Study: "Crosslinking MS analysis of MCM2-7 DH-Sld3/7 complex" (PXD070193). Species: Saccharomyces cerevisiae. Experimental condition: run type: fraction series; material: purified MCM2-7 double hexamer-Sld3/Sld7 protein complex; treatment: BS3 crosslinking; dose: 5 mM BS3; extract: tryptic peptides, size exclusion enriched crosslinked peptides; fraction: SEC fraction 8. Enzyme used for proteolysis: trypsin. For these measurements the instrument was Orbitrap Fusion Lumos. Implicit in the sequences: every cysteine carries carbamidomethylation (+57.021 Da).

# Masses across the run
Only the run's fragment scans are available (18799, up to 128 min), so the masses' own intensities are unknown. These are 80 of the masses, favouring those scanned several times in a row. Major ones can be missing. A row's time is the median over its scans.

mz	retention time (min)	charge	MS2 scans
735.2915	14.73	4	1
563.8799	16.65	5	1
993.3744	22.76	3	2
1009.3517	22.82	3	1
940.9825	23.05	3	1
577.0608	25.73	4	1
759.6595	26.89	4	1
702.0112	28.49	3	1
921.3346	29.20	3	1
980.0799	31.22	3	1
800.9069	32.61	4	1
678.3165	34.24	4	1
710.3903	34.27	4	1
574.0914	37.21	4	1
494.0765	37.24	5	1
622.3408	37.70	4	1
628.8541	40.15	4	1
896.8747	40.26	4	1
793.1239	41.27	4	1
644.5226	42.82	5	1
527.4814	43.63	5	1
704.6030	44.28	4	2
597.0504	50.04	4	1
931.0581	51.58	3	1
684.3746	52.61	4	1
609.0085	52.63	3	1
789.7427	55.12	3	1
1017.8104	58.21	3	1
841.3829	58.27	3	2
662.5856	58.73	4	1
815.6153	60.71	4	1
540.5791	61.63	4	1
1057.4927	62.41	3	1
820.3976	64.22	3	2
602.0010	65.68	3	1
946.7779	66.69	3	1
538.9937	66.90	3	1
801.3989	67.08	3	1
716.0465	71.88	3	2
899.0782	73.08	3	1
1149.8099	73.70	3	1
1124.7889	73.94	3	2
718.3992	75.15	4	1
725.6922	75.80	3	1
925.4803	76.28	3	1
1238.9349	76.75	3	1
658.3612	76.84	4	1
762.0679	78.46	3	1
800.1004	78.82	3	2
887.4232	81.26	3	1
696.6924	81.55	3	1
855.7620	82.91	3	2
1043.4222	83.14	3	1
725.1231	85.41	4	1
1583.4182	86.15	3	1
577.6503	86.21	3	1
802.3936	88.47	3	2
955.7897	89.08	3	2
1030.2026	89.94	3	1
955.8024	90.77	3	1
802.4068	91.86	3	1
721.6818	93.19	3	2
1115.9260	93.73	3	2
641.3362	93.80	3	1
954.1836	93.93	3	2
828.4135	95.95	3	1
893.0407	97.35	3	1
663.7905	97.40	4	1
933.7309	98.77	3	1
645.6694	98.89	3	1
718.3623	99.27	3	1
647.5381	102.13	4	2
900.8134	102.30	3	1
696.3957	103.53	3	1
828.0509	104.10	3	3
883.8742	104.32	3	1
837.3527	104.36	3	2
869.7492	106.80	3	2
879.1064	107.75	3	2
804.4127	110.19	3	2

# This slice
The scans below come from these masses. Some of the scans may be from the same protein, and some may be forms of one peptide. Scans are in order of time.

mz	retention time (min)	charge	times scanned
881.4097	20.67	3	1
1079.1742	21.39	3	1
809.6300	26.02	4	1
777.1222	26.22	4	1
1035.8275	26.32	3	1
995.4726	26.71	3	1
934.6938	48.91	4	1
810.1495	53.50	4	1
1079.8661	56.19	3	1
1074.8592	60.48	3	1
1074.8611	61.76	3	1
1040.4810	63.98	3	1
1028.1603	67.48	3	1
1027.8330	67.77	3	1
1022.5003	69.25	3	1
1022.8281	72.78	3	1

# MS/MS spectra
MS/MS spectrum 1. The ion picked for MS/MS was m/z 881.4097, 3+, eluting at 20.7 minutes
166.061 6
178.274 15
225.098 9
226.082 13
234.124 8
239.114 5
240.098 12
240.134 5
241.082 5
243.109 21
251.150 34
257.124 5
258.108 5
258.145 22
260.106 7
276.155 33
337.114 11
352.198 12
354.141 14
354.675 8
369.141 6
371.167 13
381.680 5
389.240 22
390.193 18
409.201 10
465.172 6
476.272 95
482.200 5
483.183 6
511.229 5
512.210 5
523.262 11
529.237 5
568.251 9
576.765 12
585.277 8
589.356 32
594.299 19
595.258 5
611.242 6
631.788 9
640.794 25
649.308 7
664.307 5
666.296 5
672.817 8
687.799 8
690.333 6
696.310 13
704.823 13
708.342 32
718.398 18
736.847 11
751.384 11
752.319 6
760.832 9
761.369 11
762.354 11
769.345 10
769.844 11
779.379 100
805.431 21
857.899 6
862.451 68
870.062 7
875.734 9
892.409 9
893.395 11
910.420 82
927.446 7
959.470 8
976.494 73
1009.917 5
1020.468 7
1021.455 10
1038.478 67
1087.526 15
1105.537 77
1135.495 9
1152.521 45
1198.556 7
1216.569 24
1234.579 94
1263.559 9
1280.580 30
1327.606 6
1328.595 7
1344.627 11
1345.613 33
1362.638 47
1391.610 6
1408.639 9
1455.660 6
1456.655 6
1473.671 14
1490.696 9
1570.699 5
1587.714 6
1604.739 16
Matched peaks: y(2) (276.155) | y(3) (389.240) | y(4) (476.272) | y(5) (589.356) | y(6) (718.398) | y(7) (805.431) | y(8) (862.451) | y(9) (976.494) | y(10) (1105.537) | y(11) (1234.579) | y(12) (1362.638) | y(13) (1490.696) | y(14) (1604.739) | b(2) (251.150) | b(3) (352.198) | b(5) (523.262) | b(6) (594.299) | b(7) (708.342) | b(7)^2 (354.675) | b(8) (779.379) | b(8)^2 (390.193) | b(9) (910.420) | b(10) (1038.478) | b(11) (1152.521) | b(11)^2 (576.765) | b(12) (1280.580) | b(12)^2 (640.794) | b(13) (1408.639) | b(13)^2 (704.823) | b(14)^2 (769.345) | y(2)-18 (258.145) | y(9)-17 (959.470) | y(10)-18 (1087.526) | y(11)-18 (1216.569) | y(12)-18 (1344.627) | y(12)-17 (1345.613) | y(12)-18^2 (672.817) | y(13)-17 (1473.671) | y(13)-18^2 (736.847) | y(14)-17 (1587.714) | y(15)-18^2 (857.899) | b(7)-18 (690.333) | b(8)-18 (761.369) | b(8)-17 (762.354) | b(8)-17^2 (381.680) | b(9)-18 (892.409) | b(9)-17 (893.395) | b(10)-18 (1020.468) | b(10)-17 (1021.455) | b(10)-17^2 (511.229) | b(11)-17 (1135.495) | b(11)-17^2 (568.251) | b(12)-17 (1263.559) | b(12)-18^2 (631.788) | b(13)-17 (1391.610) | b(13)-17^2 (696.310) | b(14)-17^2 (760.832) | a(8) (751.384) | parent-17^3 (875.734) | int(HT) (239.114) | int(QE-18) (240.098) | int(QN) (243.109) | int(QQ) (257.124) | int(QE) (258.108) | int(MQ) (260.106) | int(QNQ) (371.167) | b(14)^2 M+1 (769.844)
Suggested sequence: IHTGNANAMQNQQEENGSEISIEK
Conf.: 99%

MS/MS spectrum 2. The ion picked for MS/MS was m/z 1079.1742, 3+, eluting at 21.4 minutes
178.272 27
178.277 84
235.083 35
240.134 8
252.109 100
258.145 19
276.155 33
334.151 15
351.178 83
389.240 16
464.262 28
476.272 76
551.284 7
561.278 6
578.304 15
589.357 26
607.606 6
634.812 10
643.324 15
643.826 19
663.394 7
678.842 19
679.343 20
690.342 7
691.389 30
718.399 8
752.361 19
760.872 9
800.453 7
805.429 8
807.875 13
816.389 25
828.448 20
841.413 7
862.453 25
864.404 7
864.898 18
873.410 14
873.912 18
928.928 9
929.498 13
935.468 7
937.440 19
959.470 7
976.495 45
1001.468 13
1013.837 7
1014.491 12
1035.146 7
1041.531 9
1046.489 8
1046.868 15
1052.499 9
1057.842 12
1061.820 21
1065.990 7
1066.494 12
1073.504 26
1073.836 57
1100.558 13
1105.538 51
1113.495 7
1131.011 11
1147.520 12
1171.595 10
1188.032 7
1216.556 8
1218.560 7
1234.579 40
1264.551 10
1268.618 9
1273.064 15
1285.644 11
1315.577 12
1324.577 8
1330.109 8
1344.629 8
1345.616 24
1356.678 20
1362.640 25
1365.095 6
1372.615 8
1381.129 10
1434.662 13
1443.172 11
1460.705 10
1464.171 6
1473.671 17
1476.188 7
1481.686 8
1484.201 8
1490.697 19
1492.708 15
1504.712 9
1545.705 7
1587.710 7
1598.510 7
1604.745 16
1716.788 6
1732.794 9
Relative to scan 1, this peptide measures about 593.29 Da heavier. The peaks in common include that scan's y(7), y(8), y(9), y(10), y(11), y(12), y(13) and y(14). Shifted by that mass, divided by the ion's charge: scan 1's b(11)^2 to 873.410 (b(16)^2 here), b(12)^2 to 937.440 (b(17)^2 here), b(13)^2 to 1001.468 (b(18)^2 here), b(14)^2 to 1065.990 (b(19)^2 here).
Matched peaks: y(2) (276.155) | y(3) (389.240) | y(4) (476.272) | y(5) (589.357) | y(6) (718.399) | y(7) (805.429) | y(8) (862.453) | y(9) (976.495) | y(10) (1105.538) | y(11) (1234.579) | y(12) (1362.640) | y(13) (1490.697) | y(14) (1604.745) | y(15) (1732.794) | y(23)^2 (1273.064) | y(26)^2 (1443.172) | y(27)^2 (1492.708) | b(2) (252.109) | b(3) (351.178) | b(4) (464.262) | b(5) (578.304) | b(6) (691.389) | b(7) (828.448) | b(8) (929.498) | b(10) (1100.558) | b(11) (1171.595) | b(12) (1285.644) | b(12)^2 (643.324) | b(13) (1356.678) | b(13)^2 (678.842) | b(14)^2 (752.361) | b(15)^2 (816.389) | b(16)^2 (873.410) | b(17)^2 (937.440) | b(18)^2 (1001.468) | b(19)^2 (1065.990) | y(2)-18 (258.145) | y(9)-17 (959.470) | y(12)-18 (1344.629) | y(12)-17 (1345.616) | y(13)-17 (1473.671) | y(14)-17 (1587.710) | y(23)-17^2 (1264.551) | y(26)-17^2 (1434.662) | y(27)-64^2 (1460.705) | y(27)-17^2 (1484.201) | b(2)-17 (235.083) | b(3)-17 (334.151) | b(5)-17 (561.278) | b(12)-17 (1268.618) | b(12)-17^2 (634.812) | b(15)-17^2 (807.875) | b(16)-18^2 (864.404) | b(16)-17^2 (864.898) | b(17)-17^2 (928.928) | b(24)-17^2 (1315.577) | a(6) (663.394) | a(7) (800.453) | parent-64^3 (1057.842) | parent-17^3 (1073.504) | b(12)^2 M+1 (643.826) | b(13)^2 M+1 (679.343) | b(16)^2 M+1 (873.912) | b(19)^2 M+1 (1066.494) | parent-17^3 M+1 (1073.836)
Suggested sequence: NHVINIHTGNANAM[+15.9949]QNQQEENGSEISIEK
Conf.: 99%

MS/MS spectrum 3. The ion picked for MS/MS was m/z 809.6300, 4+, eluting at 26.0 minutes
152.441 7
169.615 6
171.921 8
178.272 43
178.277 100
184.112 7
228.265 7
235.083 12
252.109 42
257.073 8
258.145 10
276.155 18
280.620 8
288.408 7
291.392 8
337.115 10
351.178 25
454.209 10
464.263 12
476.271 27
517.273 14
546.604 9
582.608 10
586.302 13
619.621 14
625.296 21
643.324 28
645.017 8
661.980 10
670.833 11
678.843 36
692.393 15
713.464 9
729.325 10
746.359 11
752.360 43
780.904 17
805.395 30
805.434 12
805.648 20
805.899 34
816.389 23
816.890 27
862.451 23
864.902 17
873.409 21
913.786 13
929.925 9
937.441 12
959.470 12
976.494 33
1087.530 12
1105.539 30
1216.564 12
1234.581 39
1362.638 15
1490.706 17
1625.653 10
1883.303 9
Same neutral mass as scan 2, in a different charge state, but 5 min later. Recurring here: that scan's y(4), y(7), y(8), y(9), y(10), y(11), y(12) and y(13).
Matched peaks: y(2) (276.155) | y(4) (476.271) | y(7) (805.434) | y(8) (862.451) | y(9) (976.494) | y(10) (1105.539) | y(11) (1234.581) | y(12) (1362.638) | y(13) (1490.706) | b(2) (252.109) | b(3) (351.178) | b(4) (464.263) | b(11)^2 (586.302) | b(12)^2 (643.324) | b(13)^2 (678.843) | b(14)^2 (752.360) | b(15)^2 (816.389) | b(16)^2 (873.409) | b(16)^3 (582.608) | b(17)^2 (937.441) | b(17)^3 (625.296) | y(2)-18 (258.145) | y(9)-17 (959.470) | y(10)-18 (1087.530) | y(11)-18 (1216.564) | b(2)-17 (235.083) | b(16)-17^2 (864.902) | b(15)^2 M+1 (816.890)
Suggested sequence: NHVINIHTGNANAM[+15.9949]QNQQEENGSEISIEK
Conf.: 99%

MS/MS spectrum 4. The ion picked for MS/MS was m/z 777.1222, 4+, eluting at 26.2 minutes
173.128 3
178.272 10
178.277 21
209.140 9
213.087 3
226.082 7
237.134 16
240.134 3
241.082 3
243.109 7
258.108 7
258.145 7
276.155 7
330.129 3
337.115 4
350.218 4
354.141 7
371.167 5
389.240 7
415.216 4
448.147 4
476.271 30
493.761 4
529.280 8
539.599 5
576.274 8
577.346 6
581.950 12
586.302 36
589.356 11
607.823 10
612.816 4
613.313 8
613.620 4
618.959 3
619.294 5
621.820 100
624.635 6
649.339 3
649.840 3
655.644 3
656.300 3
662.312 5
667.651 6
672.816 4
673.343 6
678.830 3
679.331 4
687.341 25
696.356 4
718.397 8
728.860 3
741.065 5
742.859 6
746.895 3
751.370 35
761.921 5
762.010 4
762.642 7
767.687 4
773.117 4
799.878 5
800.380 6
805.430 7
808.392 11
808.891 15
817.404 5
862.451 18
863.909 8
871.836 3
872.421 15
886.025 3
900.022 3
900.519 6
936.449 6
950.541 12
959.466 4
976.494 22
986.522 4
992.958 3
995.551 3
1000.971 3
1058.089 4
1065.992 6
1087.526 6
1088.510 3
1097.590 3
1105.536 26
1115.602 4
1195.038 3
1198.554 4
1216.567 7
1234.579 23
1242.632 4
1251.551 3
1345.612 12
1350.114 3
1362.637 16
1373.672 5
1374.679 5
Against scan 1, this peptide measures about 463.25 Da heavier. The peaks in common include scan 1's y(5), y(6), y(7), y(8), y(9), y(10), y(11) and y(12). Moved by the same mass, divided by the ion's charge: that scan's b(5) to 986.522 (b(9) here), b(7)^2 to 586.302 (b(11)^2 here), b(8) to 1242.632 (b(12) here), b(8)^2 to 621.820 (b(12)^2 here), b(9) to 1373.672 (b(13) here).
Matched peaks: y(2) (276.155) | y(3) (389.240) | y(4) (476.271) | y(5) (589.356) | y(6) (718.397) | y(7) (805.430) | y(8) (862.451) | y(9) (976.494) | y(10) (1105.536) | y(11) (1234.579) | y(12) (1362.637) | b(2) (237.134) | b(3) (350.218) | b(5) (577.346) | b(9) (986.522) | b(9)^2 (493.761) | b(10)^2 (529.280) | b(11)^2 (586.302) | b(12) (1242.632) | b(12)^2 (621.820) | b(13) (1373.672) | b(13)^2 (687.341) | b(14)^2 (751.370) | b(15)^2 (808.392) | b(16)^2 (872.421) | b(16)^3 (581.950) | b(17)^2 (936.449) | b(17)^3 (624.635) | b(18)^2 (1000.971) | b(18)^3 (667.651) | b(21)^3 (767.687) | y(2)-18 (258.145) | y(9)-17 (959.466) | y(10)-18 (1087.526) | y(10)-17 (1088.510) | y(11)-18 (1216.567) | y(12)-17 (1345.612) | y(12)-18^2 (672.816) | b(12)-18^2 (612.816) | b(12)-17^2 (613.313) | b(13)-17^2 (678.830) | b(14)-17^2 (742.859) | b(15)-17^2 (799.878) | b(16)-17^2 (863.909) | b(25)-18^2 (1350.114) | a(2) (209.140) | int(QN) (243.109) | int(QE) (258.108) | int(QNQ) (371.167) | b(13)-17^2 M+1 (679.331) | b(15)-17^2 M+1 (800.380) | b(15)^2 M+1 (808.891) | b(13) M+1 (1374.679)
Suggested sequence: HVINIHTGNANAMQNQQEENGSEISIEK
Conf.: 99%

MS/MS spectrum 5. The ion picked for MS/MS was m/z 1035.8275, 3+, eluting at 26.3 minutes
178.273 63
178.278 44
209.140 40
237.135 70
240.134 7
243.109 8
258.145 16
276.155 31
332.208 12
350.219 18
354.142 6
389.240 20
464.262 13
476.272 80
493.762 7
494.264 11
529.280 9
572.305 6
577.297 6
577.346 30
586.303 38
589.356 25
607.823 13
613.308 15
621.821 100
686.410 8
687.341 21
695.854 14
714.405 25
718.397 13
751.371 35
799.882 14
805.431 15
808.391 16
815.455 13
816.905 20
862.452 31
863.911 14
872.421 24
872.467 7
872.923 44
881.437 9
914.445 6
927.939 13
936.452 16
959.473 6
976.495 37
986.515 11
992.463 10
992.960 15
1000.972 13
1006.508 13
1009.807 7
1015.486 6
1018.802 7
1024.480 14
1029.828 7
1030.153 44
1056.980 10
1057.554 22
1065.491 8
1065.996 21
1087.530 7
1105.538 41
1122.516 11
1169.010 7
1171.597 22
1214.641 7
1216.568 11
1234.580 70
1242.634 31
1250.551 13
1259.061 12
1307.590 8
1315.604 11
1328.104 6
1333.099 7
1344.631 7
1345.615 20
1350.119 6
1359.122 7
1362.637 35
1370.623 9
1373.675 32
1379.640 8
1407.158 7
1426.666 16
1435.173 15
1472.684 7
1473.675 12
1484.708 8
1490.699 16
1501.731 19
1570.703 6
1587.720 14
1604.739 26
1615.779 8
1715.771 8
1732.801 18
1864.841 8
Same neutral mass as scan 4, at another charge and at about the same time. Recurring here: that scan's y(5), y(6), y(7), y(8), y(9), y(10), y(11) and y(12).
Matched peaks: y(2) (276.155) | y(3) (389.240) | y(4) (476.272) | y(5) (589.356) | y(6) (718.397) | y(7) (805.431) | y(8) (862.452) | y(9) (976.495) | y(10) (1105.538) | y(11) (1234.580) | y(12) (1362.637) | y(13) (1490.699) | y(14) (1604.739) | y(15) (1732.801) | y(26)^2 (1435.173) | y(27)^2 (1484.708) | b(2) (237.135) | b(3) (350.219) | b(4) (464.262) | b(5) (577.346) | b(6) (714.405) | b(7) (815.455) | b(8) (872.467) | b(9) (986.515) | b(9)^2 (493.762) | b(10) (1057.554) | b(10)^2 (529.280) | b(11) (1171.597) | b(11)^2 (586.303) | b(12) (1242.634) | b(12)^2 (621.821) | b(13) (1373.675) | b(13)^2 (687.341) | b(14) (1501.731) | b(14)^2 (751.371) | b(15) (1615.779) | b(15)^2 (808.391) | b(16)^2 (872.421) | b(17)^2 (936.452) | b(18)^2 (1000.972) | b(19)^2 (1065.491) | b(20)^2 (1122.516) | b(23)^2 (1259.061) | b(24)^2 (1315.604) | b(25)^2 (1359.122) | y(2)-18 (258.145) | y(9)-17 (959.473) | y(10)-18 (1087.530) | y(11)-18 (1216.568) | y(12)-18 (1344.631) | y(12)-17 (1345.615) | y(13)-18 (1472.684) | y(13)-17 (1473.675) | y(14)-17 (1587.720) | y(15)-17 (1715.771) | y(26)-17^2 (1426.666) | b(3)-18 (332.208) | b(11)-18^2 (577.297) | b(12)-17^2 (613.308) | b(15)-17^2 (799.882) | b(16)-17^2 (863.911) | b(17)-17^2 (927.939) | b(18)-17^2 (992.463) | b(19)-17^2 (1056.980) | b(23)-17^2 (1250.551) | b(25)-18^2 (1350.119) | b(26)-17^2 (1407.158) | a(2) (209.140) | a(6) (686.410) | a(12) (1214.641) | parent-18^3 (1029.828) | parent-17^3 (1030.153) | int(QN) (243.109) | b(16)^2 M+1 (872.923) | b(18)-17^2 M+1 (992.960)
Suggested sequence: HVINIHTGNANAMQNQQEENGSEISIEK
Conf.: 99%

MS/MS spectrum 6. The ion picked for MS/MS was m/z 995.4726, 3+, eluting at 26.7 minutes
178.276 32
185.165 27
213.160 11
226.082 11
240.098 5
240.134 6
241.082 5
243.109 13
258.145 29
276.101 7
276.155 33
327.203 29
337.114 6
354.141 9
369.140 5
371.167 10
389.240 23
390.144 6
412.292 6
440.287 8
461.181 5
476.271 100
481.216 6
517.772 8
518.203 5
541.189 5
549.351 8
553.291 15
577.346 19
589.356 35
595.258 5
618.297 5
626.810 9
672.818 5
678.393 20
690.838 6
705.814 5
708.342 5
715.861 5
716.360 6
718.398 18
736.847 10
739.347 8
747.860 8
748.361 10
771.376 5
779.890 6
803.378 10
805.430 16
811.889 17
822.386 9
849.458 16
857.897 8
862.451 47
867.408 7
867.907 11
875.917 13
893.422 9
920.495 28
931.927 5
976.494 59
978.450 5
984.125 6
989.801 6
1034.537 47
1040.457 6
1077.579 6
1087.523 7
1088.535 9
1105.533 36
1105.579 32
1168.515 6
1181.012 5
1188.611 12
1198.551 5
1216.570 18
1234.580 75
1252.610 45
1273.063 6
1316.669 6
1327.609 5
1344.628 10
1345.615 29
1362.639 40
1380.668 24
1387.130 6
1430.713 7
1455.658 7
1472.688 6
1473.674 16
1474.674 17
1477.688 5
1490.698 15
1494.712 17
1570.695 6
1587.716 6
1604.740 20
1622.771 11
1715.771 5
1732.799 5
Compared with scan 3, this peptide measures about 251.09 Da lighter. The peaks in common include scan 3's y(4), y(7), y(8), y(9), y(10), y(11), y(12) and y(13). Moved by the same mass, divided by the ion's charge: that scan's b(12)^2 to 517.772 (b(10)^2 here), b(13)^2 to 553.291 (b(11)^2 here), b(14)^2 to 626.810 (b(12)^2 here), b(15)^2 to 690.838 (b(13)^2 here), b(16)^2 to 747.860 (b(14)^2 here).
Matched peaks: y(2) (276.155) | y(3) (389.240) | y(4) (476.271) | y(5) (589.356) | y(6) (718.398) | y(7) (805.430) | y(8) (862.451) | y(9) (976.494) | y(10) (1105.533) | y(11) (1234.580) | y(12) (1362.639) | y(13) (1490.698) | y(14) (1604.740) | y(15) (1732.799) | y(23)^2 (1273.063) | b(2) (213.160) | b(3) (327.203) | b(4) (440.287) | b(5) (577.346) | b(6) (678.393) | b(8) (849.458) | b(9) (920.495) | b(10) (1034.537) | b(10)^2 (517.772) | b(11) (1105.579) | b(11)^2 (553.291) | b(12) (1252.610) | b(12)^2 (626.810) | b(13) (1380.668) | b(13)^2 (690.838) | b(14) (1494.712) | b(14)^2 (747.860) | b(15) (1622.771) | b(15)^2 (811.889) | b(16)^2 (875.917) | y(2)-18 (258.145) | y(10)-18 (1087.523) | y(11)-18 (1216.570) | y(12)-18 (1344.628) | y(12)-17 (1345.615) | y(12)-18^2 (672.818) | y(13)-18 (1472.688) | y(13)-17 (1473.674) | y(13)-18^2 (736.847) | y(14)-17 (1587.716) | y(15)-17 (1715.771) | y(15)-18^2 (857.897) | b(12)-64 (1188.611) | b(12)-17^2 (618.297) | b(13)-64 (1316.669) | b(14)-64 (1430.713) | b(14)-17 (1477.688) | b(14)-17^2 (739.347) | b(15)-17^2 (803.378) | b(16)-17^2 (867.408) | b(17)-17^2 (931.927) | a(2) (185.165) | a(4) (412.292) | a(5) (549.351) | a(11) (1077.579) | parent-17^3 (989.801) | int(QN) (243.109) | int(M[+15.9949]Q) (276.101) | int(QNQ) (371.167) | int(M[+15.9949]QN) (390.144) | int(NAM[+15.9949]Q) (461.181) | int(M[+15.9949]QNQ) (518.203) | b(14)^2 M+1 (748.361) | b(16)-17^2 M+1 (867.907) | y(10)-18 M+1 (1088.535) | y(13)-17 M+1 (1474.674)
Suggested sequence: VINIHTGNANAM[+15.9949]QNQQEENGSEISIEK
Conf.: 99%

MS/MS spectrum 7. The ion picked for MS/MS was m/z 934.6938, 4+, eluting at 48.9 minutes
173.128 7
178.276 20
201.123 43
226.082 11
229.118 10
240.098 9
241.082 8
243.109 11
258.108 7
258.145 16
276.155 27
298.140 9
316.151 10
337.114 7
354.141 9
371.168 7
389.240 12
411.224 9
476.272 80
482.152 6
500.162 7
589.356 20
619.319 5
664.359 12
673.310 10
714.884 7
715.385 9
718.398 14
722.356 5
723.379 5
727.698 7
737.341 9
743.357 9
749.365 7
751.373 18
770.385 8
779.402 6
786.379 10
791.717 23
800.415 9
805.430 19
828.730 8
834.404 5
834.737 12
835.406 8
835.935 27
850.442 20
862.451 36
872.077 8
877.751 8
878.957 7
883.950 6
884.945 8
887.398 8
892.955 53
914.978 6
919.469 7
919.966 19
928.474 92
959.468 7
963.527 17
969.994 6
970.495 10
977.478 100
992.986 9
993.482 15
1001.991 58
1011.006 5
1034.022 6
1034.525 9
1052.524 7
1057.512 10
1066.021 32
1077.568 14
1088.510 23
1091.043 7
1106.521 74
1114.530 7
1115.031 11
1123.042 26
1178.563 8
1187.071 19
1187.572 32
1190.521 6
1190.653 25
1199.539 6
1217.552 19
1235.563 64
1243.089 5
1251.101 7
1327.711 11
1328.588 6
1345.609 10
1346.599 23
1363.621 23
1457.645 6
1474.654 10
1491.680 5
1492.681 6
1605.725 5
Against scan 2, this peptide measures about 500.25 Da heavier. Recurring here: that scan's y(2), y(3), y(4), y(5), y(6), y(7) and y(8).
Matched peaks: y(2) (276.155) | y(3) (389.240) | y(4) (476.272) | y(5) (589.356) | y(6) (718.398) | y(7) (805.430) | y(8) (862.451) | y(9) (977.478) | y(10) (1106.521) | y(11) (1235.563) | y(12) (1363.621) | y(13) (1491.680) | y(14) (1605.725) | b(2) (229.118) | b(3) (316.151) | b(7) (751.373) | b(8) (850.442) | b(9) (963.527) | b(10) (1077.568) | b(11) (1190.653) | b(12) (1327.711) | b(12)^2 (664.359) | b(13)^2 (714.884) | b(15)^2 (800.415) | b(16)^2 (835.935) | b(17)^2 (892.955) | b(18)^2 (928.474) | b(18)^3 (619.319) | b(19)^2 (1001.991) | b(20)^2 (1066.021) | b(21)^2 (1123.042) | b(22)^2 (1187.071) | b(22)^3 (791.717) | b(23)^2 (1251.101) | b(23)^3 (834.404) | y(2)-18 (258.145) | y(9)-18 (959.468) | y(10)-18 (1088.510) | y(11)-18 (1217.552) | y(12)-18 (1345.609) | y(12)-17 (1346.599) | y(12)-18^2 (673.310) | y(13)-17 (1474.654) | y(13)-18^2 (737.341) | b(3)-18 (298.140) | b(4)-18 (411.224) | b(17)-18^2 (883.950) | b(18)-18^2 (919.469) | b(18)-17^2 (919.966) | b(19)-18^2 (992.986) | b(19)-17^2 (993.482) | b(20)-17^2 (1057.512) | b(21)-17^2 (1114.530) | b(22)-17^2 (1178.563) | b(27)-17^2 (1457.645) | a(2) (201.123) | a(7) (723.379) | int(QE-18) (240.098) | int(QN) (243.109) | int(QE) (258.108) | int(QNQ) (371.168) | b(13)^2 M+1 (715.385) | b(23)^3 M+1 (834.737) | b(21)-17^2 M+1 (1115.031) | b(22)^2 M+1 (1187.572) | y(13) M+1 (1492.681)
Suggested sequence: DISIANHVINIHTGNANAM[+15.9949]QNQQEEN[+0.9840]GSEISIEK
Conf.: 98%

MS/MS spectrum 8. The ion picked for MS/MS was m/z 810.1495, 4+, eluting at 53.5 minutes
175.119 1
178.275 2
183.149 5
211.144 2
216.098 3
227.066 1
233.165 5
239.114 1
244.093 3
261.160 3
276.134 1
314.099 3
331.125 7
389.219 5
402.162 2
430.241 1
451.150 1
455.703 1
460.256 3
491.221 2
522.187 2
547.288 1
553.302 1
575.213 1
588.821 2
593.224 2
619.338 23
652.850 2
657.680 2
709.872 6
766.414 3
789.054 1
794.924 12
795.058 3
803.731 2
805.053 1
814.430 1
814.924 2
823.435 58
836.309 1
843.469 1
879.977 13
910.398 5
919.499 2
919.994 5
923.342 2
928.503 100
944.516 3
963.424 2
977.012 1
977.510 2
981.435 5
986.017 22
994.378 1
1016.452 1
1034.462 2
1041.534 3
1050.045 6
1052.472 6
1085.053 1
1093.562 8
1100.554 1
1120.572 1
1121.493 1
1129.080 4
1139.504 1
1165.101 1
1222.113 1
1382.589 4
Matched peaks: y(1) (175.119) | y(10)^2 (553.302) | y(11)^2 (588.821) | y(12)^2 (652.850) | y(13)^2 (709.872) | y(14)^2 (766.414) | y(15)^2 (794.924) | y(16)^2 (823.435) | y(17)^2 (879.977) | y(18)^2 (928.503) | y(18)^3 (619.338) | y(19)^2 (986.017) | y(19)^3 (657.680) | y(20)^2 (1050.045) | y(21)^2 (1093.562) | y(22)^2 (1129.080) | y(24)^2 (1222.113) | b(2) (261.160) | b(3) (389.219) | b(4) (460.256) | b(5) (547.288) | b(8) (910.398) | b(9) (981.435) | b(10) (1052.472) | b(11) (1139.504) | b(13) (1382.589) | y(7)-17 (843.469) | y(8)-17 (944.516) | y(16)-18^2 (814.430) | y(16)-17^2 (814.924) | y(18)-18^2 (919.499) | y(18)-17^2 (919.994) | y(19)-18^2 (977.012) | y(19)-17^2 (977.510) | y(20)-17^2 (1041.534) | y(21)-17^2 (1085.053) | y(22)-17^2 (1120.572) | b(9)-18 (963.424) | b(10)-18 (1034.462) | b(11)-18 (1121.493) | a(2) (233.165) | int(PI-28) (183.149) | int(PI) (211.144) | int(SQ) (216.098) | int(QD) (244.093) | int(FQ) (276.134) | int(SQD) (331.125) | int(ASQD) (402.162) | int(STM[+15.9949]D) (451.150)
Suggested sequence: LFQASTM[+15.9949]DAASQDPIGGLNQASGTSLSEIRR
Conf.: 99%

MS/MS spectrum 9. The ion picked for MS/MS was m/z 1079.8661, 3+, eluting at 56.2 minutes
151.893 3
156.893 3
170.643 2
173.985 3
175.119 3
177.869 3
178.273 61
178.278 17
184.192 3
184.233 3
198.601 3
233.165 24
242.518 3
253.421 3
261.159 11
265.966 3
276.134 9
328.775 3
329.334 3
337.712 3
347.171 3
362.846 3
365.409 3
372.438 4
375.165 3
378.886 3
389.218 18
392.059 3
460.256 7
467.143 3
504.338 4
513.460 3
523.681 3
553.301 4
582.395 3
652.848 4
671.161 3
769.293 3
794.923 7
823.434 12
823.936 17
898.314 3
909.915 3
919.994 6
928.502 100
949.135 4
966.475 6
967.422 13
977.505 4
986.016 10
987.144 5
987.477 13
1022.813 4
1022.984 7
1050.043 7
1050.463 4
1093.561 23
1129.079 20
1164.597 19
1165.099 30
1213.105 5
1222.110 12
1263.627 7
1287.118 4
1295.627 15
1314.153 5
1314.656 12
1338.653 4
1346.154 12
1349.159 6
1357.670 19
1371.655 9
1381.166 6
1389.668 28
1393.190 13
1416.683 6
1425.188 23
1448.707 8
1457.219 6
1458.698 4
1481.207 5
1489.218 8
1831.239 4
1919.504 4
Same neutral mass as scan 8, at another charge, but 3 min later. Shared peaks include scan 8's y(15)^2, y(16)^2, y(18)^2, y(19)^2, y(20)^2, y(21)^2, y(22)^2 and y(24)^2.
Matched peaks: y(1) (175.119) | y(10)^2 (553.301) | y(12)^2 (652.848) | y(15)^2 (794.923) | y(16)^2 (823.434) | y(18)^2 (928.502) | y(19)^2 (986.016) | y(20)^2 (1050.043) | y(21)^2 (1093.561) | y(22)^2 (1129.079) | y(23)^2 (1164.597) | y(24)^2 (1222.110) | y(25)^2 (1295.627) | y(26)^2 (1346.154) | y(27)^2 (1389.668) | y(28)^2 (1425.188) | y(29)^2 (1489.218) | b(2) (261.159) | b(3) (389.218) | b(4) (460.256) | y(18)-17^2 (919.994) | y(19)-17^2 (977.505) | y(24)-18^2 (1213.105) | y(25)-64^2 (1263.627) | y(25)-17^2 (1287.118) | y(26)-64^2 (1314.153) | y(27)-64^2 (1357.670) | y(27)-17^2 (1381.166) | y(28)-64^2 (1393.190) | y(28)-17^2 (1416.683) | y(29)-64^2 (1457.219) | a(2) (233.165) | int(FQ) (276.134) | int(FQA) (347.171) | y(16)^2 M+1 (823.936) | y(23)^2 M+1 (1165.099) | y(26)-64^2 M+1 (1314.656)
Suggested sequence: LFQASTM[+15.9949]DAASQDPIGGLNQASGTSLSEIRR
Conf.: 99%

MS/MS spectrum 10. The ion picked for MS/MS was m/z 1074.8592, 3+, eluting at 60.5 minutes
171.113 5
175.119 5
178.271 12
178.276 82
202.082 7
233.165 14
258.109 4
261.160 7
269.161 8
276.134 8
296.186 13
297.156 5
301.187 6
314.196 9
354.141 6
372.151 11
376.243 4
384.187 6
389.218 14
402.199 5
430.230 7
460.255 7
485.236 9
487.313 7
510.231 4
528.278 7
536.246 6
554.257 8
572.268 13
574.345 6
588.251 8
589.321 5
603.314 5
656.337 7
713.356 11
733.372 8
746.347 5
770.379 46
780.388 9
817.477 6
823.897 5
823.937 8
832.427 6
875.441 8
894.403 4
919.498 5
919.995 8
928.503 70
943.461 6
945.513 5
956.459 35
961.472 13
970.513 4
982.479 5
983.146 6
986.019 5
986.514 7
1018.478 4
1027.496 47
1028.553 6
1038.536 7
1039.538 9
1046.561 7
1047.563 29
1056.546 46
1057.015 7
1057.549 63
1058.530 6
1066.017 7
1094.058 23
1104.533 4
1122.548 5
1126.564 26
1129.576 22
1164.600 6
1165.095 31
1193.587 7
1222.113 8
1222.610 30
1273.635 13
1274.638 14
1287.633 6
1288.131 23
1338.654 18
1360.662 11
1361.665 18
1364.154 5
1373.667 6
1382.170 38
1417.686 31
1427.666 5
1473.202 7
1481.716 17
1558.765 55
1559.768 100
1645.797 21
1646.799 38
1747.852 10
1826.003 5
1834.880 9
Matched peaks: y(1) (175.119) | y(18)^2 (928.503) | y(19)^2 (986.019) | y(21)^2 (1094.058) | y(22)^2 (1129.576) | y(23)^2 (1165.095) | y(24)^2 (1222.610) | y(25)^2 (1288.131) | y(26)^2 (1338.654) | y(27)^2 (1382.170) | y(28)^2 (1417.686) | y(29)^2 (1481.716) | b(2) (261.160) | b(3) (389.218) | b(4) (460.255) | b(8) (894.403) | y(2)-17 (314.196) | y(18)-18^2 (919.498) | y(18)-17^2 (919.995) | y(27)-17^2 (1373.667) | y(29)-17^2 (1473.202) | b(10)-18 (1018.478) | a(2) (233.165) | int(DAA) (258.109) | y(19)^2 M+1 (986.514)
Suggested sequence: LFQASTMDAASQ[+0.9840]DPIGGLNQASGTSLSEIRR
Conf.: 35%

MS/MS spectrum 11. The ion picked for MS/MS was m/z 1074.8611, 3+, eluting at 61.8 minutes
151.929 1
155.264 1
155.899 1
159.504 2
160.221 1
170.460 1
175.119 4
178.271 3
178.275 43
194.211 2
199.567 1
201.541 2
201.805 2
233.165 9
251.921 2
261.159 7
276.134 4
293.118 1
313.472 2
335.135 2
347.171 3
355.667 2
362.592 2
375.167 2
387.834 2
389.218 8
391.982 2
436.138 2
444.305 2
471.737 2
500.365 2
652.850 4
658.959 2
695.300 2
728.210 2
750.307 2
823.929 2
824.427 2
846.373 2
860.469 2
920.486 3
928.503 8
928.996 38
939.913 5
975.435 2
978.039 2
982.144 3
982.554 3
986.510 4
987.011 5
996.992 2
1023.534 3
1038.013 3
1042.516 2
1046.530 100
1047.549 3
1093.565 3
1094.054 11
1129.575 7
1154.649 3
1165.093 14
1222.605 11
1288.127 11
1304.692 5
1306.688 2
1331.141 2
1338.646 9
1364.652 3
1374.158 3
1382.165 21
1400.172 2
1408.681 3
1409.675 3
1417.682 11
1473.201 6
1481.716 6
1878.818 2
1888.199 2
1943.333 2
Compared with scan 8, this peptide measures about 15.01 Da lighter. Shared peaks include that scan's b(2), b(3), y(1) and y(12)^2.
Matched peaks: y(1) (175.119) | y(3) (444.305) | y(12) (1304.692) | y(12)^2 (652.850) | y(16)^2 (823.929) | y(18)^2 (928.996) | y(19)^2 (986.510) | y(21)^2 (1094.054) | y(22)^2 (1129.575) | y(23)^2 (1165.093) | y(24)^2 (1222.605) | y(25)^2 (1288.127) | y(26)^2 (1338.646) | y(27)^2 (1382.165) | y(28)^2 (1417.682) | y(29)^2 (1481.716) | b(2) (261.159) | b(3) (389.218) | y(18)-17^2 (920.486) | y(28)-18^2 (1408.681) | y(29)-17^2 (1473.201) | a(2) (233.165) | int(FQ) (276.134) | int(FQA) (347.171) | y(16)^2 M+1 (824.427) | y(19)^2 M+1 (987.011)
Suggested sequence: LFQASTMDAASQDPIGGLN[+0.9840]QASGTSLSEIRR
Conf.: 95%

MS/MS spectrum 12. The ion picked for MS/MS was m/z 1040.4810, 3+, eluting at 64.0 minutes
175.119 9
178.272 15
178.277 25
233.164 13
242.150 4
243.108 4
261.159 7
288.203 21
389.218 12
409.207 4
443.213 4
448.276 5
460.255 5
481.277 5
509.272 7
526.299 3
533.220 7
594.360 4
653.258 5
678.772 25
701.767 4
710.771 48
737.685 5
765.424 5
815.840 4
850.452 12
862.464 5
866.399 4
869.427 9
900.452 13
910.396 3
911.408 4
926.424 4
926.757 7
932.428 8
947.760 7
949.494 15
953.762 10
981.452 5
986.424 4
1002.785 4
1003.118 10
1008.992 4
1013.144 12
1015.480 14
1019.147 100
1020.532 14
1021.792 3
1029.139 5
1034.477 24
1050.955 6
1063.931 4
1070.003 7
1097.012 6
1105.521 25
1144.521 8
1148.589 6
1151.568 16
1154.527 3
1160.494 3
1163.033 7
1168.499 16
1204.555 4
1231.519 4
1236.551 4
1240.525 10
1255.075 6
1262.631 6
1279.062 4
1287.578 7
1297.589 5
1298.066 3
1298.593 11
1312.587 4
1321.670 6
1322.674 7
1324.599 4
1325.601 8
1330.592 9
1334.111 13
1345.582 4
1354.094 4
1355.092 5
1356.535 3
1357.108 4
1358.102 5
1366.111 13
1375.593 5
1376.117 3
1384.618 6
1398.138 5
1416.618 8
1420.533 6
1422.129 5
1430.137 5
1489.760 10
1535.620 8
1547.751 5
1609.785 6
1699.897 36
Compared with scan 8, the neutral mass is about 118.15 Da lighter. The peaks in common include scan 8's b(2), b(3), b(4), b(8) and y(1). Shifted by that mass, divided by the ion's charge: that scan's y(21)^2 to 1034.477 (y(20)^2 here), y(22)^2 to 1070.003 (y(21)^2 here), y(24)^2 to 1163.033 (y(23)^2 here).
Matched peaks: y(1) (175.119) | y(2) (288.203) | y(8) (862.464) | y(9) (949.494) | y(10) (1020.532) | y(11) (1148.589) | y(12) (1262.631) | y(15) (1489.760) | y(17) (1699.897) | y(17)^2 (850.452) | y(20)^2 (1034.477) | y(21)^2 (1070.003) | y(22)^2 (1105.521) | y(23)^2 (1163.033) | y(24)^2 (1236.551) | y(26)^2 (1330.592) | y(27)^2 (1366.111) | y(28)^2 (1430.137) | y(28)^3 (953.762) | y(29)^3 (1002.785) | b(2) (261.159) | b(3) (389.218) | b(4) (460.255) | b(8) (910.396) | b(13) (1420.533) | y(22)-17^2 (1097.012) | y(23)-17^2 (1154.527) | y(24)-64^2 (1204.555) | y(26)-64^2 (1298.593) | y(27)-64^2 (1334.111) | y(27)-18^2 (1357.108) | y(28)-64^2 (1398.138) | b(13)-64 (1356.535) | a(2) (233.164) | parent-64^3 (1019.147) | y(29)^3 M+1 (1003.118)
Suggested sequence: LFQASTM[+15.9949]DAASQDPIGGLNQASGTSLSEIR plus a calcium ion in place of two protons (+37.947 Da), site not determined
Conf.: 90%

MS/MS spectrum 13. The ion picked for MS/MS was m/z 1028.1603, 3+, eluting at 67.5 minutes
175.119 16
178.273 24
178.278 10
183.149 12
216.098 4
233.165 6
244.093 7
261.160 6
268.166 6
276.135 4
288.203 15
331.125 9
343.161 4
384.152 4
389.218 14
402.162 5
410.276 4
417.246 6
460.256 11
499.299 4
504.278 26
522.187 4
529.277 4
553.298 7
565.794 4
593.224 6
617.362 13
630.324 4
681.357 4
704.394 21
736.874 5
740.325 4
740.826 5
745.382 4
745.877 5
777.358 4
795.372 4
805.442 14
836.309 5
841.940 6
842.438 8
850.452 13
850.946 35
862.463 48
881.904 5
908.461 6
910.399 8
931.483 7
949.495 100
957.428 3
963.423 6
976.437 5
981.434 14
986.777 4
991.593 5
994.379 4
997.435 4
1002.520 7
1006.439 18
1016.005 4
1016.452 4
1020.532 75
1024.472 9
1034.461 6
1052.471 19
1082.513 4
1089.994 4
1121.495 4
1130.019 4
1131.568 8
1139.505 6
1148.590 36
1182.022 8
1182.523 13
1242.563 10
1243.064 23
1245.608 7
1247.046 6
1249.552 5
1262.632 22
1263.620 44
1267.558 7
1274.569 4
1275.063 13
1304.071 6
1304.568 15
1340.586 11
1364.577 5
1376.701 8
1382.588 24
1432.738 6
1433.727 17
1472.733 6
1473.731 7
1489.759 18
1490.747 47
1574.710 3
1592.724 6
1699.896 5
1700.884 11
Compared with scan 12, the neutral mass is about 36.96 Da lighter. Shared peaks include that scan's b(4), b(8), y(1), y(2), y(8), y(9), y(10) and y(11). Shifted by that mass, divided by the ion's charge: that scan's y(20)^2 to 1016.005.
Matched peaks: y(1) (175.119) | y(2) (288.203) | y(3) (417.246) | y(4) (504.278) | y(5) (617.362) | y(6) (704.394) | y(7) (805.442) | y(8) (862.463) | y(9) (949.495) | y(10) (1020.532) | y(11) (1148.590) | y(12) (1263.620) | y(13) (1376.701) | y(14) (1433.727) | y(15) (1490.747) | y(15)^2 (745.877) | y(17) (1700.884) | y(17)^2 (850.946) | y(18)^2 (908.461) | y(20)^2 (1016.005) | b(2) (261.160) | b(3) (389.218) | b(4) (460.256) | b(7) (795.372) | b(8) (910.399) | b(9) (981.434) | b(10) (1052.471) | b(11) (1139.505) | b(12) (1267.558) | b(13) (1382.588) | b(15) (1592.724) | y(9)-18 (931.483) | y(10)-18 (1002.520) | y(11)-17 (1131.568) | y(11)-18^2 (565.794) | y(12)-18 (1245.608) | y(15)-18 (1472.733) | y(15)-17 (1473.731) | y(15)-18^2 (736.874) | y(17)-18^2 (841.940) | y(17)-17^2 (842.438) | b(5)-18 (529.277) | b(6)-18 (630.324) | b(7)-18 (777.358) | b(9)-18 (963.423) | b(10)-18 (1034.461) | b(11)-18 (1121.495) | b(12)-18 (1249.552) | b(13)-18 (1364.577) | b(15)-18 (1574.710) | a(2) (233.165) | a(10) (1024.472) | int(SQ) (216.098) | int(QD) (244.093) | int(PIG) (268.166) | int(FQ) (276.135) | int(SQD) (331.125) | int(GGLN[+0.9840]) (343.161) | int(ASQD) (402.162) | int(PIGGLN[+0.9840]) (553.298)
Suggested sequence: LFQASTM[+15.9949]DAASQDPIGGLN[+0.9840]QASGTSLSEIR
Conf.: 95%

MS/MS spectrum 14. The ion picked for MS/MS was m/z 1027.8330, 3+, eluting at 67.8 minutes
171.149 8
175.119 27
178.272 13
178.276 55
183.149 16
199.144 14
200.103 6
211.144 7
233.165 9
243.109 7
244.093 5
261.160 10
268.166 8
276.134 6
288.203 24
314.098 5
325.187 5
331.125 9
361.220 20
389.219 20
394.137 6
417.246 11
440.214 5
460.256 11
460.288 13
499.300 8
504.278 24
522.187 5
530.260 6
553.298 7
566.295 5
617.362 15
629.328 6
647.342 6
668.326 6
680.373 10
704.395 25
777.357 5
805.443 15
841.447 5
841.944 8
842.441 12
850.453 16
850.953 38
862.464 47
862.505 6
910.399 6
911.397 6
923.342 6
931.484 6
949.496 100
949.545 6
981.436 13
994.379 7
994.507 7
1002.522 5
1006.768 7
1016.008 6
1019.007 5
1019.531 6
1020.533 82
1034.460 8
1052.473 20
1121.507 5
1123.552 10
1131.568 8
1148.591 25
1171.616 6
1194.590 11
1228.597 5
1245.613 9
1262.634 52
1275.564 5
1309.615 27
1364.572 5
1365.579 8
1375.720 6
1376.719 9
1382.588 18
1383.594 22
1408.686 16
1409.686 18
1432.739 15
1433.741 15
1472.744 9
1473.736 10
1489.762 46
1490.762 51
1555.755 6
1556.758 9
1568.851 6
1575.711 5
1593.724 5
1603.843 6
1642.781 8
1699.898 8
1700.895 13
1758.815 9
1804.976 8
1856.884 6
Compared with scan 13, this peptide measures about 0.98 Da lighter. Shared peaks include that scan's y(4), y(5), y(6), y(7), y(8), y(9), y(10) and y(11). Moved by the same mass: that scan's y(12) to 1262.634, y(13) to 1375.720, y(14) to 1432.739, y(15) to 1489.762, y(17) to 1699.898.
Matched peaks: y(1) (175.119) | y(2) (288.203) | y(3) (417.246) | y(4) (504.278) | y(5) (617.362) | y(6) (704.395) | y(7) (805.443) | y(8) (862.464) | y(9) (949.496) | y(10) (1020.533) | y(11) (1148.591) | y(12) (1262.634) | y(13) (1375.720) | y(14) (1432.739) | y(15) (1489.762) | y(17) (1699.898) | y(17)^2 (850.453) | b(2) (261.160) | b(3) (389.219) | b(4) (460.256) | b(8) (910.399) | b(9) (981.436) | b(10) (1052.473) | b(13) (1382.588) | y(9)-18 (931.484) | y(10)-18 (1002.522) | y(11)-17 (1131.568) | y(12)-17 (1245.613) | y(15)-17 (1472.744) | y(17)-18^2 (841.447) | y(17)-17^2 (841.944) | b(5)-17 (530.260) | b(7)-18 (777.357) | b(10)-18 (1034.460) | b(13)-18 (1364.572) | b(15)-17 (1575.711) | b(17)-64 (1642.781) | a(2) (233.165) | a(3) (361.220) | int(PI-28) (183.149) | int(QA) (200.103) | int(PI) (211.144) | int(NQ) (243.109) | int(QD) (244.093) | int(PIG) (268.166) | int(FQ) (276.134) | int(PIGG) (325.187) | int(SQD) (331.125) | y(17)-17^2 M+1 (842.441) | b(8) M+1 (911.397) | b(13)-18 M+1 (1365.579) | y(13) M+1 (1376.719) | b(13) M+1 (1383.594) | y(14) M+1 (1433.741) | y(15)-17 M+1 (1473.736) | y(15) M+1 (1490.762) | y(17) M+1 (1700.895)
Suggested sequence: LFQASTM[+15.9949]DAASQDPIGGLNQASGTSLSEIR
Conf.: 99%

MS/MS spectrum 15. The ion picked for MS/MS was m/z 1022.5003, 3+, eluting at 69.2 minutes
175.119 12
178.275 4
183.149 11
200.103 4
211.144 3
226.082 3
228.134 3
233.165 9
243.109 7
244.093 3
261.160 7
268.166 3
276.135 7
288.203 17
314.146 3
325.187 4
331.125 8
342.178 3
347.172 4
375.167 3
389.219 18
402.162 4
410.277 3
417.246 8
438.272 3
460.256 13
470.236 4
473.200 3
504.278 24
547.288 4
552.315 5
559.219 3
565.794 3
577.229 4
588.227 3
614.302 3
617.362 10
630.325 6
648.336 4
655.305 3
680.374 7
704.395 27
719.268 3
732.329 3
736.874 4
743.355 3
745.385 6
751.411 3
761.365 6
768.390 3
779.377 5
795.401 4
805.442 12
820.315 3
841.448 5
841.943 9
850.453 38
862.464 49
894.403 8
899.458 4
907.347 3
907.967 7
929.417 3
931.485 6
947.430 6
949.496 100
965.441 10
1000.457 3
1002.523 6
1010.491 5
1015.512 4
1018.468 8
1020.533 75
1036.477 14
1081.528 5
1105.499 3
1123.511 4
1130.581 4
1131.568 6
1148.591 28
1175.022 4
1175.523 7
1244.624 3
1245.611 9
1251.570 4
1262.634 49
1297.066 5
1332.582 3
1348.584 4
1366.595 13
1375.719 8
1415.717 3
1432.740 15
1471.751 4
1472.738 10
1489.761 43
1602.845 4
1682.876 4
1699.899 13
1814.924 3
Compared with scan 14, this peptide measures about 16.00 Da lighter. Shared peaks include scan 14's y(10), y(11), y(12), y(13), y(14), y(15), y(17) and y(17)^2. Moved by the same mass: scan 14's b(8) to 894.403, b(9) to 965.441, b(10) to 1036.477, b(13) to 1366.595.
Matched peaks: y(1) (175.119) | y(2) (288.203) | y(3) (417.246) | y(4) (504.278) | y(5) (617.362) | y(6) (704.395) | y(7) (805.442) | y(8) (862.464) | y(9) (949.496) | y(10) (1020.533) | y(11) (1148.591) | y(12) (1262.634) | y(13) (1375.719) | y(14) (1432.740) | y(15) (1489.761) | y(15)^2 (745.385) | y(16) (1602.845) | y(17) (1699.899) | y(17)^2 (850.453) | y(18) (1814.924) | y(18)^2 (907.967) | y(20)^2 (1015.512) | b(2) (261.160) | b(3) (389.219) | b(4) (460.256) | b(5) (547.288) | b(6) (648.336) | b(7) (779.377) | b(8) (894.403) | b(9) (965.441) | b(10) (1036.477) | b(11) (1123.511) | b(12) (1251.570) | b(13) (1366.595) | y(9)-18 (931.485) | y(10)-18 (1002.523) | y(11)-18 (1130.581) | y(11)-17 (1131.568) | y(11)-18^2 (565.794) | y(12)-18 (1244.624) | y(12)-17 (1245.611) | y(14)-17 (1415.717) | y(15)-18 (1471.751) | y(15)-17 (1472.738) | y(15)-17^2 (736.874) | y(17)-17 (1682.876) | y(17)-18^2 (841.448) | y(17)-17^2 (841.943) | y(18)-17^2 (899.458) | b(6)-18 (630.325) | b(7)-18 (761.365) | b(9)-18 (947.430) | b(10)-18 (1018.468) | b(11)-18 (1105.499) | b(13)-18 (1348.584) | a(2) (233.165) | int(PI-28) (183.149) | int(QA) (200.103) | int(PI) (211.144) | int(LN) (228.134) | int(NQ) (243.109) | int(QD) (244.093) | int(PIG) (268.166) | int(FQ) (276.135) | int(NQA) (314.146) | int(PIGG) (325.187) | int(SQD) (331.125) | int(GGLN) (342.178) | int(FQA) (347.172) | int(ASQD) (402.162) | int(PIGGL) (438.272) | int(PIGGLN) (552.315)
Suggested sequence: LFQASTMDAASQDPIGGLNQASGTSLSEIR
Conf.: 99%

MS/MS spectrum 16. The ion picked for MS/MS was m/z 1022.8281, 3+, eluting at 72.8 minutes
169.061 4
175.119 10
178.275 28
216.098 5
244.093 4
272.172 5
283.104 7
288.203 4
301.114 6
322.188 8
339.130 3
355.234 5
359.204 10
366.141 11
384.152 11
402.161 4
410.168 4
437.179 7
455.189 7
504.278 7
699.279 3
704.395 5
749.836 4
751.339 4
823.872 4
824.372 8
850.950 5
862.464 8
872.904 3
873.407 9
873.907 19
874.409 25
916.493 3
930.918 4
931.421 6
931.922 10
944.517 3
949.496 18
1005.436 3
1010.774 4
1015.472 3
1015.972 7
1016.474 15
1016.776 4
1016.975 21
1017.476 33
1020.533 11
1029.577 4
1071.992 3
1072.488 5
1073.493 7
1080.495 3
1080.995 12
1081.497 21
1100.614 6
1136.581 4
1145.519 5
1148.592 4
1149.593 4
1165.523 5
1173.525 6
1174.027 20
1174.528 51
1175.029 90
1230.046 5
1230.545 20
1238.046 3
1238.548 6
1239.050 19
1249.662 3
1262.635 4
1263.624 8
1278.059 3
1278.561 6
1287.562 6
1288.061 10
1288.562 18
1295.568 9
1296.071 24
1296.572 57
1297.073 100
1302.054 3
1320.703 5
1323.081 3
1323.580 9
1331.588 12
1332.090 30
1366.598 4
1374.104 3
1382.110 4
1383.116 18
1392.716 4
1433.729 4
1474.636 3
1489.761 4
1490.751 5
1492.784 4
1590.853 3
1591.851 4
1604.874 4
Against scan 15, this peptide measures about 0.98 Da heavier. Shared peaks include scan 15's y(1), y(2), y(4), y(6), y(8), y(9), y(10) and y(11). Moved by the same mass, divided by the ion's charge: that scan's y(12) to 1263.624, y(14) to 1433.729, y(15) to 1490.751, y(17)^2 to 850.950.
Matched peaks: y(1) (175.119) | y(2) (288.203) | y(4) (504.278) | y(6) (704.395) | y(8) (862.464) | y(9) (949.496) | y(10) (1020.533) | y(11) (1148.592) | y(12) (1263.624) | y(14) (1433.729) | y(15) (1490.751) | y(17)^2 (850.950) | b(13) (1366.598) | y(11) M+1 (1149.593)
Suggested sequence: LFQASTMDAASQDPIGGLN[+0.9840]QASGTSLSEIR
Conf.: 75%
Other possibilities: LFQASTMDAASQDPIGGLNQ[+0.9840]ASGTSLSEIR 10%

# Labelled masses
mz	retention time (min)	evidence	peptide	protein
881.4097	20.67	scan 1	IHTGNANAMQNQQEENGSEISIEK	MCM5
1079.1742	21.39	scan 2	NHVINIHTGNANAM[+15.9949]QNQQEENGSEISIEK	MCM5
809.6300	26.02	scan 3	NHVINIHTGNANAM[+15.9949]QNQQEENGSEISIEK	MCM5
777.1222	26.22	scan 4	HVINIHTGNANAMQNQQEENGSEISIEK	MCM5
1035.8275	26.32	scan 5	HVINIHTGNANAMQNQQEENGSEISIEK	MCM5
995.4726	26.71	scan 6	VINIHTGNANAM[+15.9949]QNQQEENGSEISIEK	MCM5
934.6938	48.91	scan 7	DISIANHVINIHTGNANAM[+15.9949]QNQQEEN[+0.9840]GSEISIEK	MCM5
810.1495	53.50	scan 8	LFQASTM[+15.9949]DAASQDPIGGLNQASGTSLSEIRR	MCM5
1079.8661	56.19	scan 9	LFQASTM[+15.9949]DAASQDPIGGLNQASGTSLSEIRR	MCM5
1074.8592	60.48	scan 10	LFQASTMDAASQ[+0.9840]DPIGGLNQASGTSLSEIRR (only a guess)	MCM5, if the peptide is right
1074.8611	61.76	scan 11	LFQASTMDAASQDPIGGLN[+0.9840]QASGTSLSEIRR	MCM5
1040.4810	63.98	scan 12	LFQASTM[+15.9949]DAASQDPIGGLNQASGTSLSEIR with a calcium ion in place of two protons (+37.947 Da); the site is not settled	MCM5
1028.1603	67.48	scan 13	LFQASTM[+15.9949]DAASQDPIGGLN[+0.9840]QASGTSLSEIR	MCM5
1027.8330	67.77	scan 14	LFQASTM[+15.9949]DAASQDPIGGLNQASGTSLSEIR	MCM5
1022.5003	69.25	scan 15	LFQASTMDAASQDPIGGLNQASGTSLSEIR	MCM5
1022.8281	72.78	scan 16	LFQASTMDAASQDPIGGLN[+0.9840]QASGTSLSEIR (site uncertain)	MCM5

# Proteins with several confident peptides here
- Scans 1, 2, 3, 4, 5, 6, 7, 8, 9, 11, 12, 13, 14, 15 and 16: 7 peptides of Minichromosome maintenance protein 5 (MCM5, P29496). These scans cover residues 565-598 and 683-713 of its 775 residues. Scan 10 may belong here too.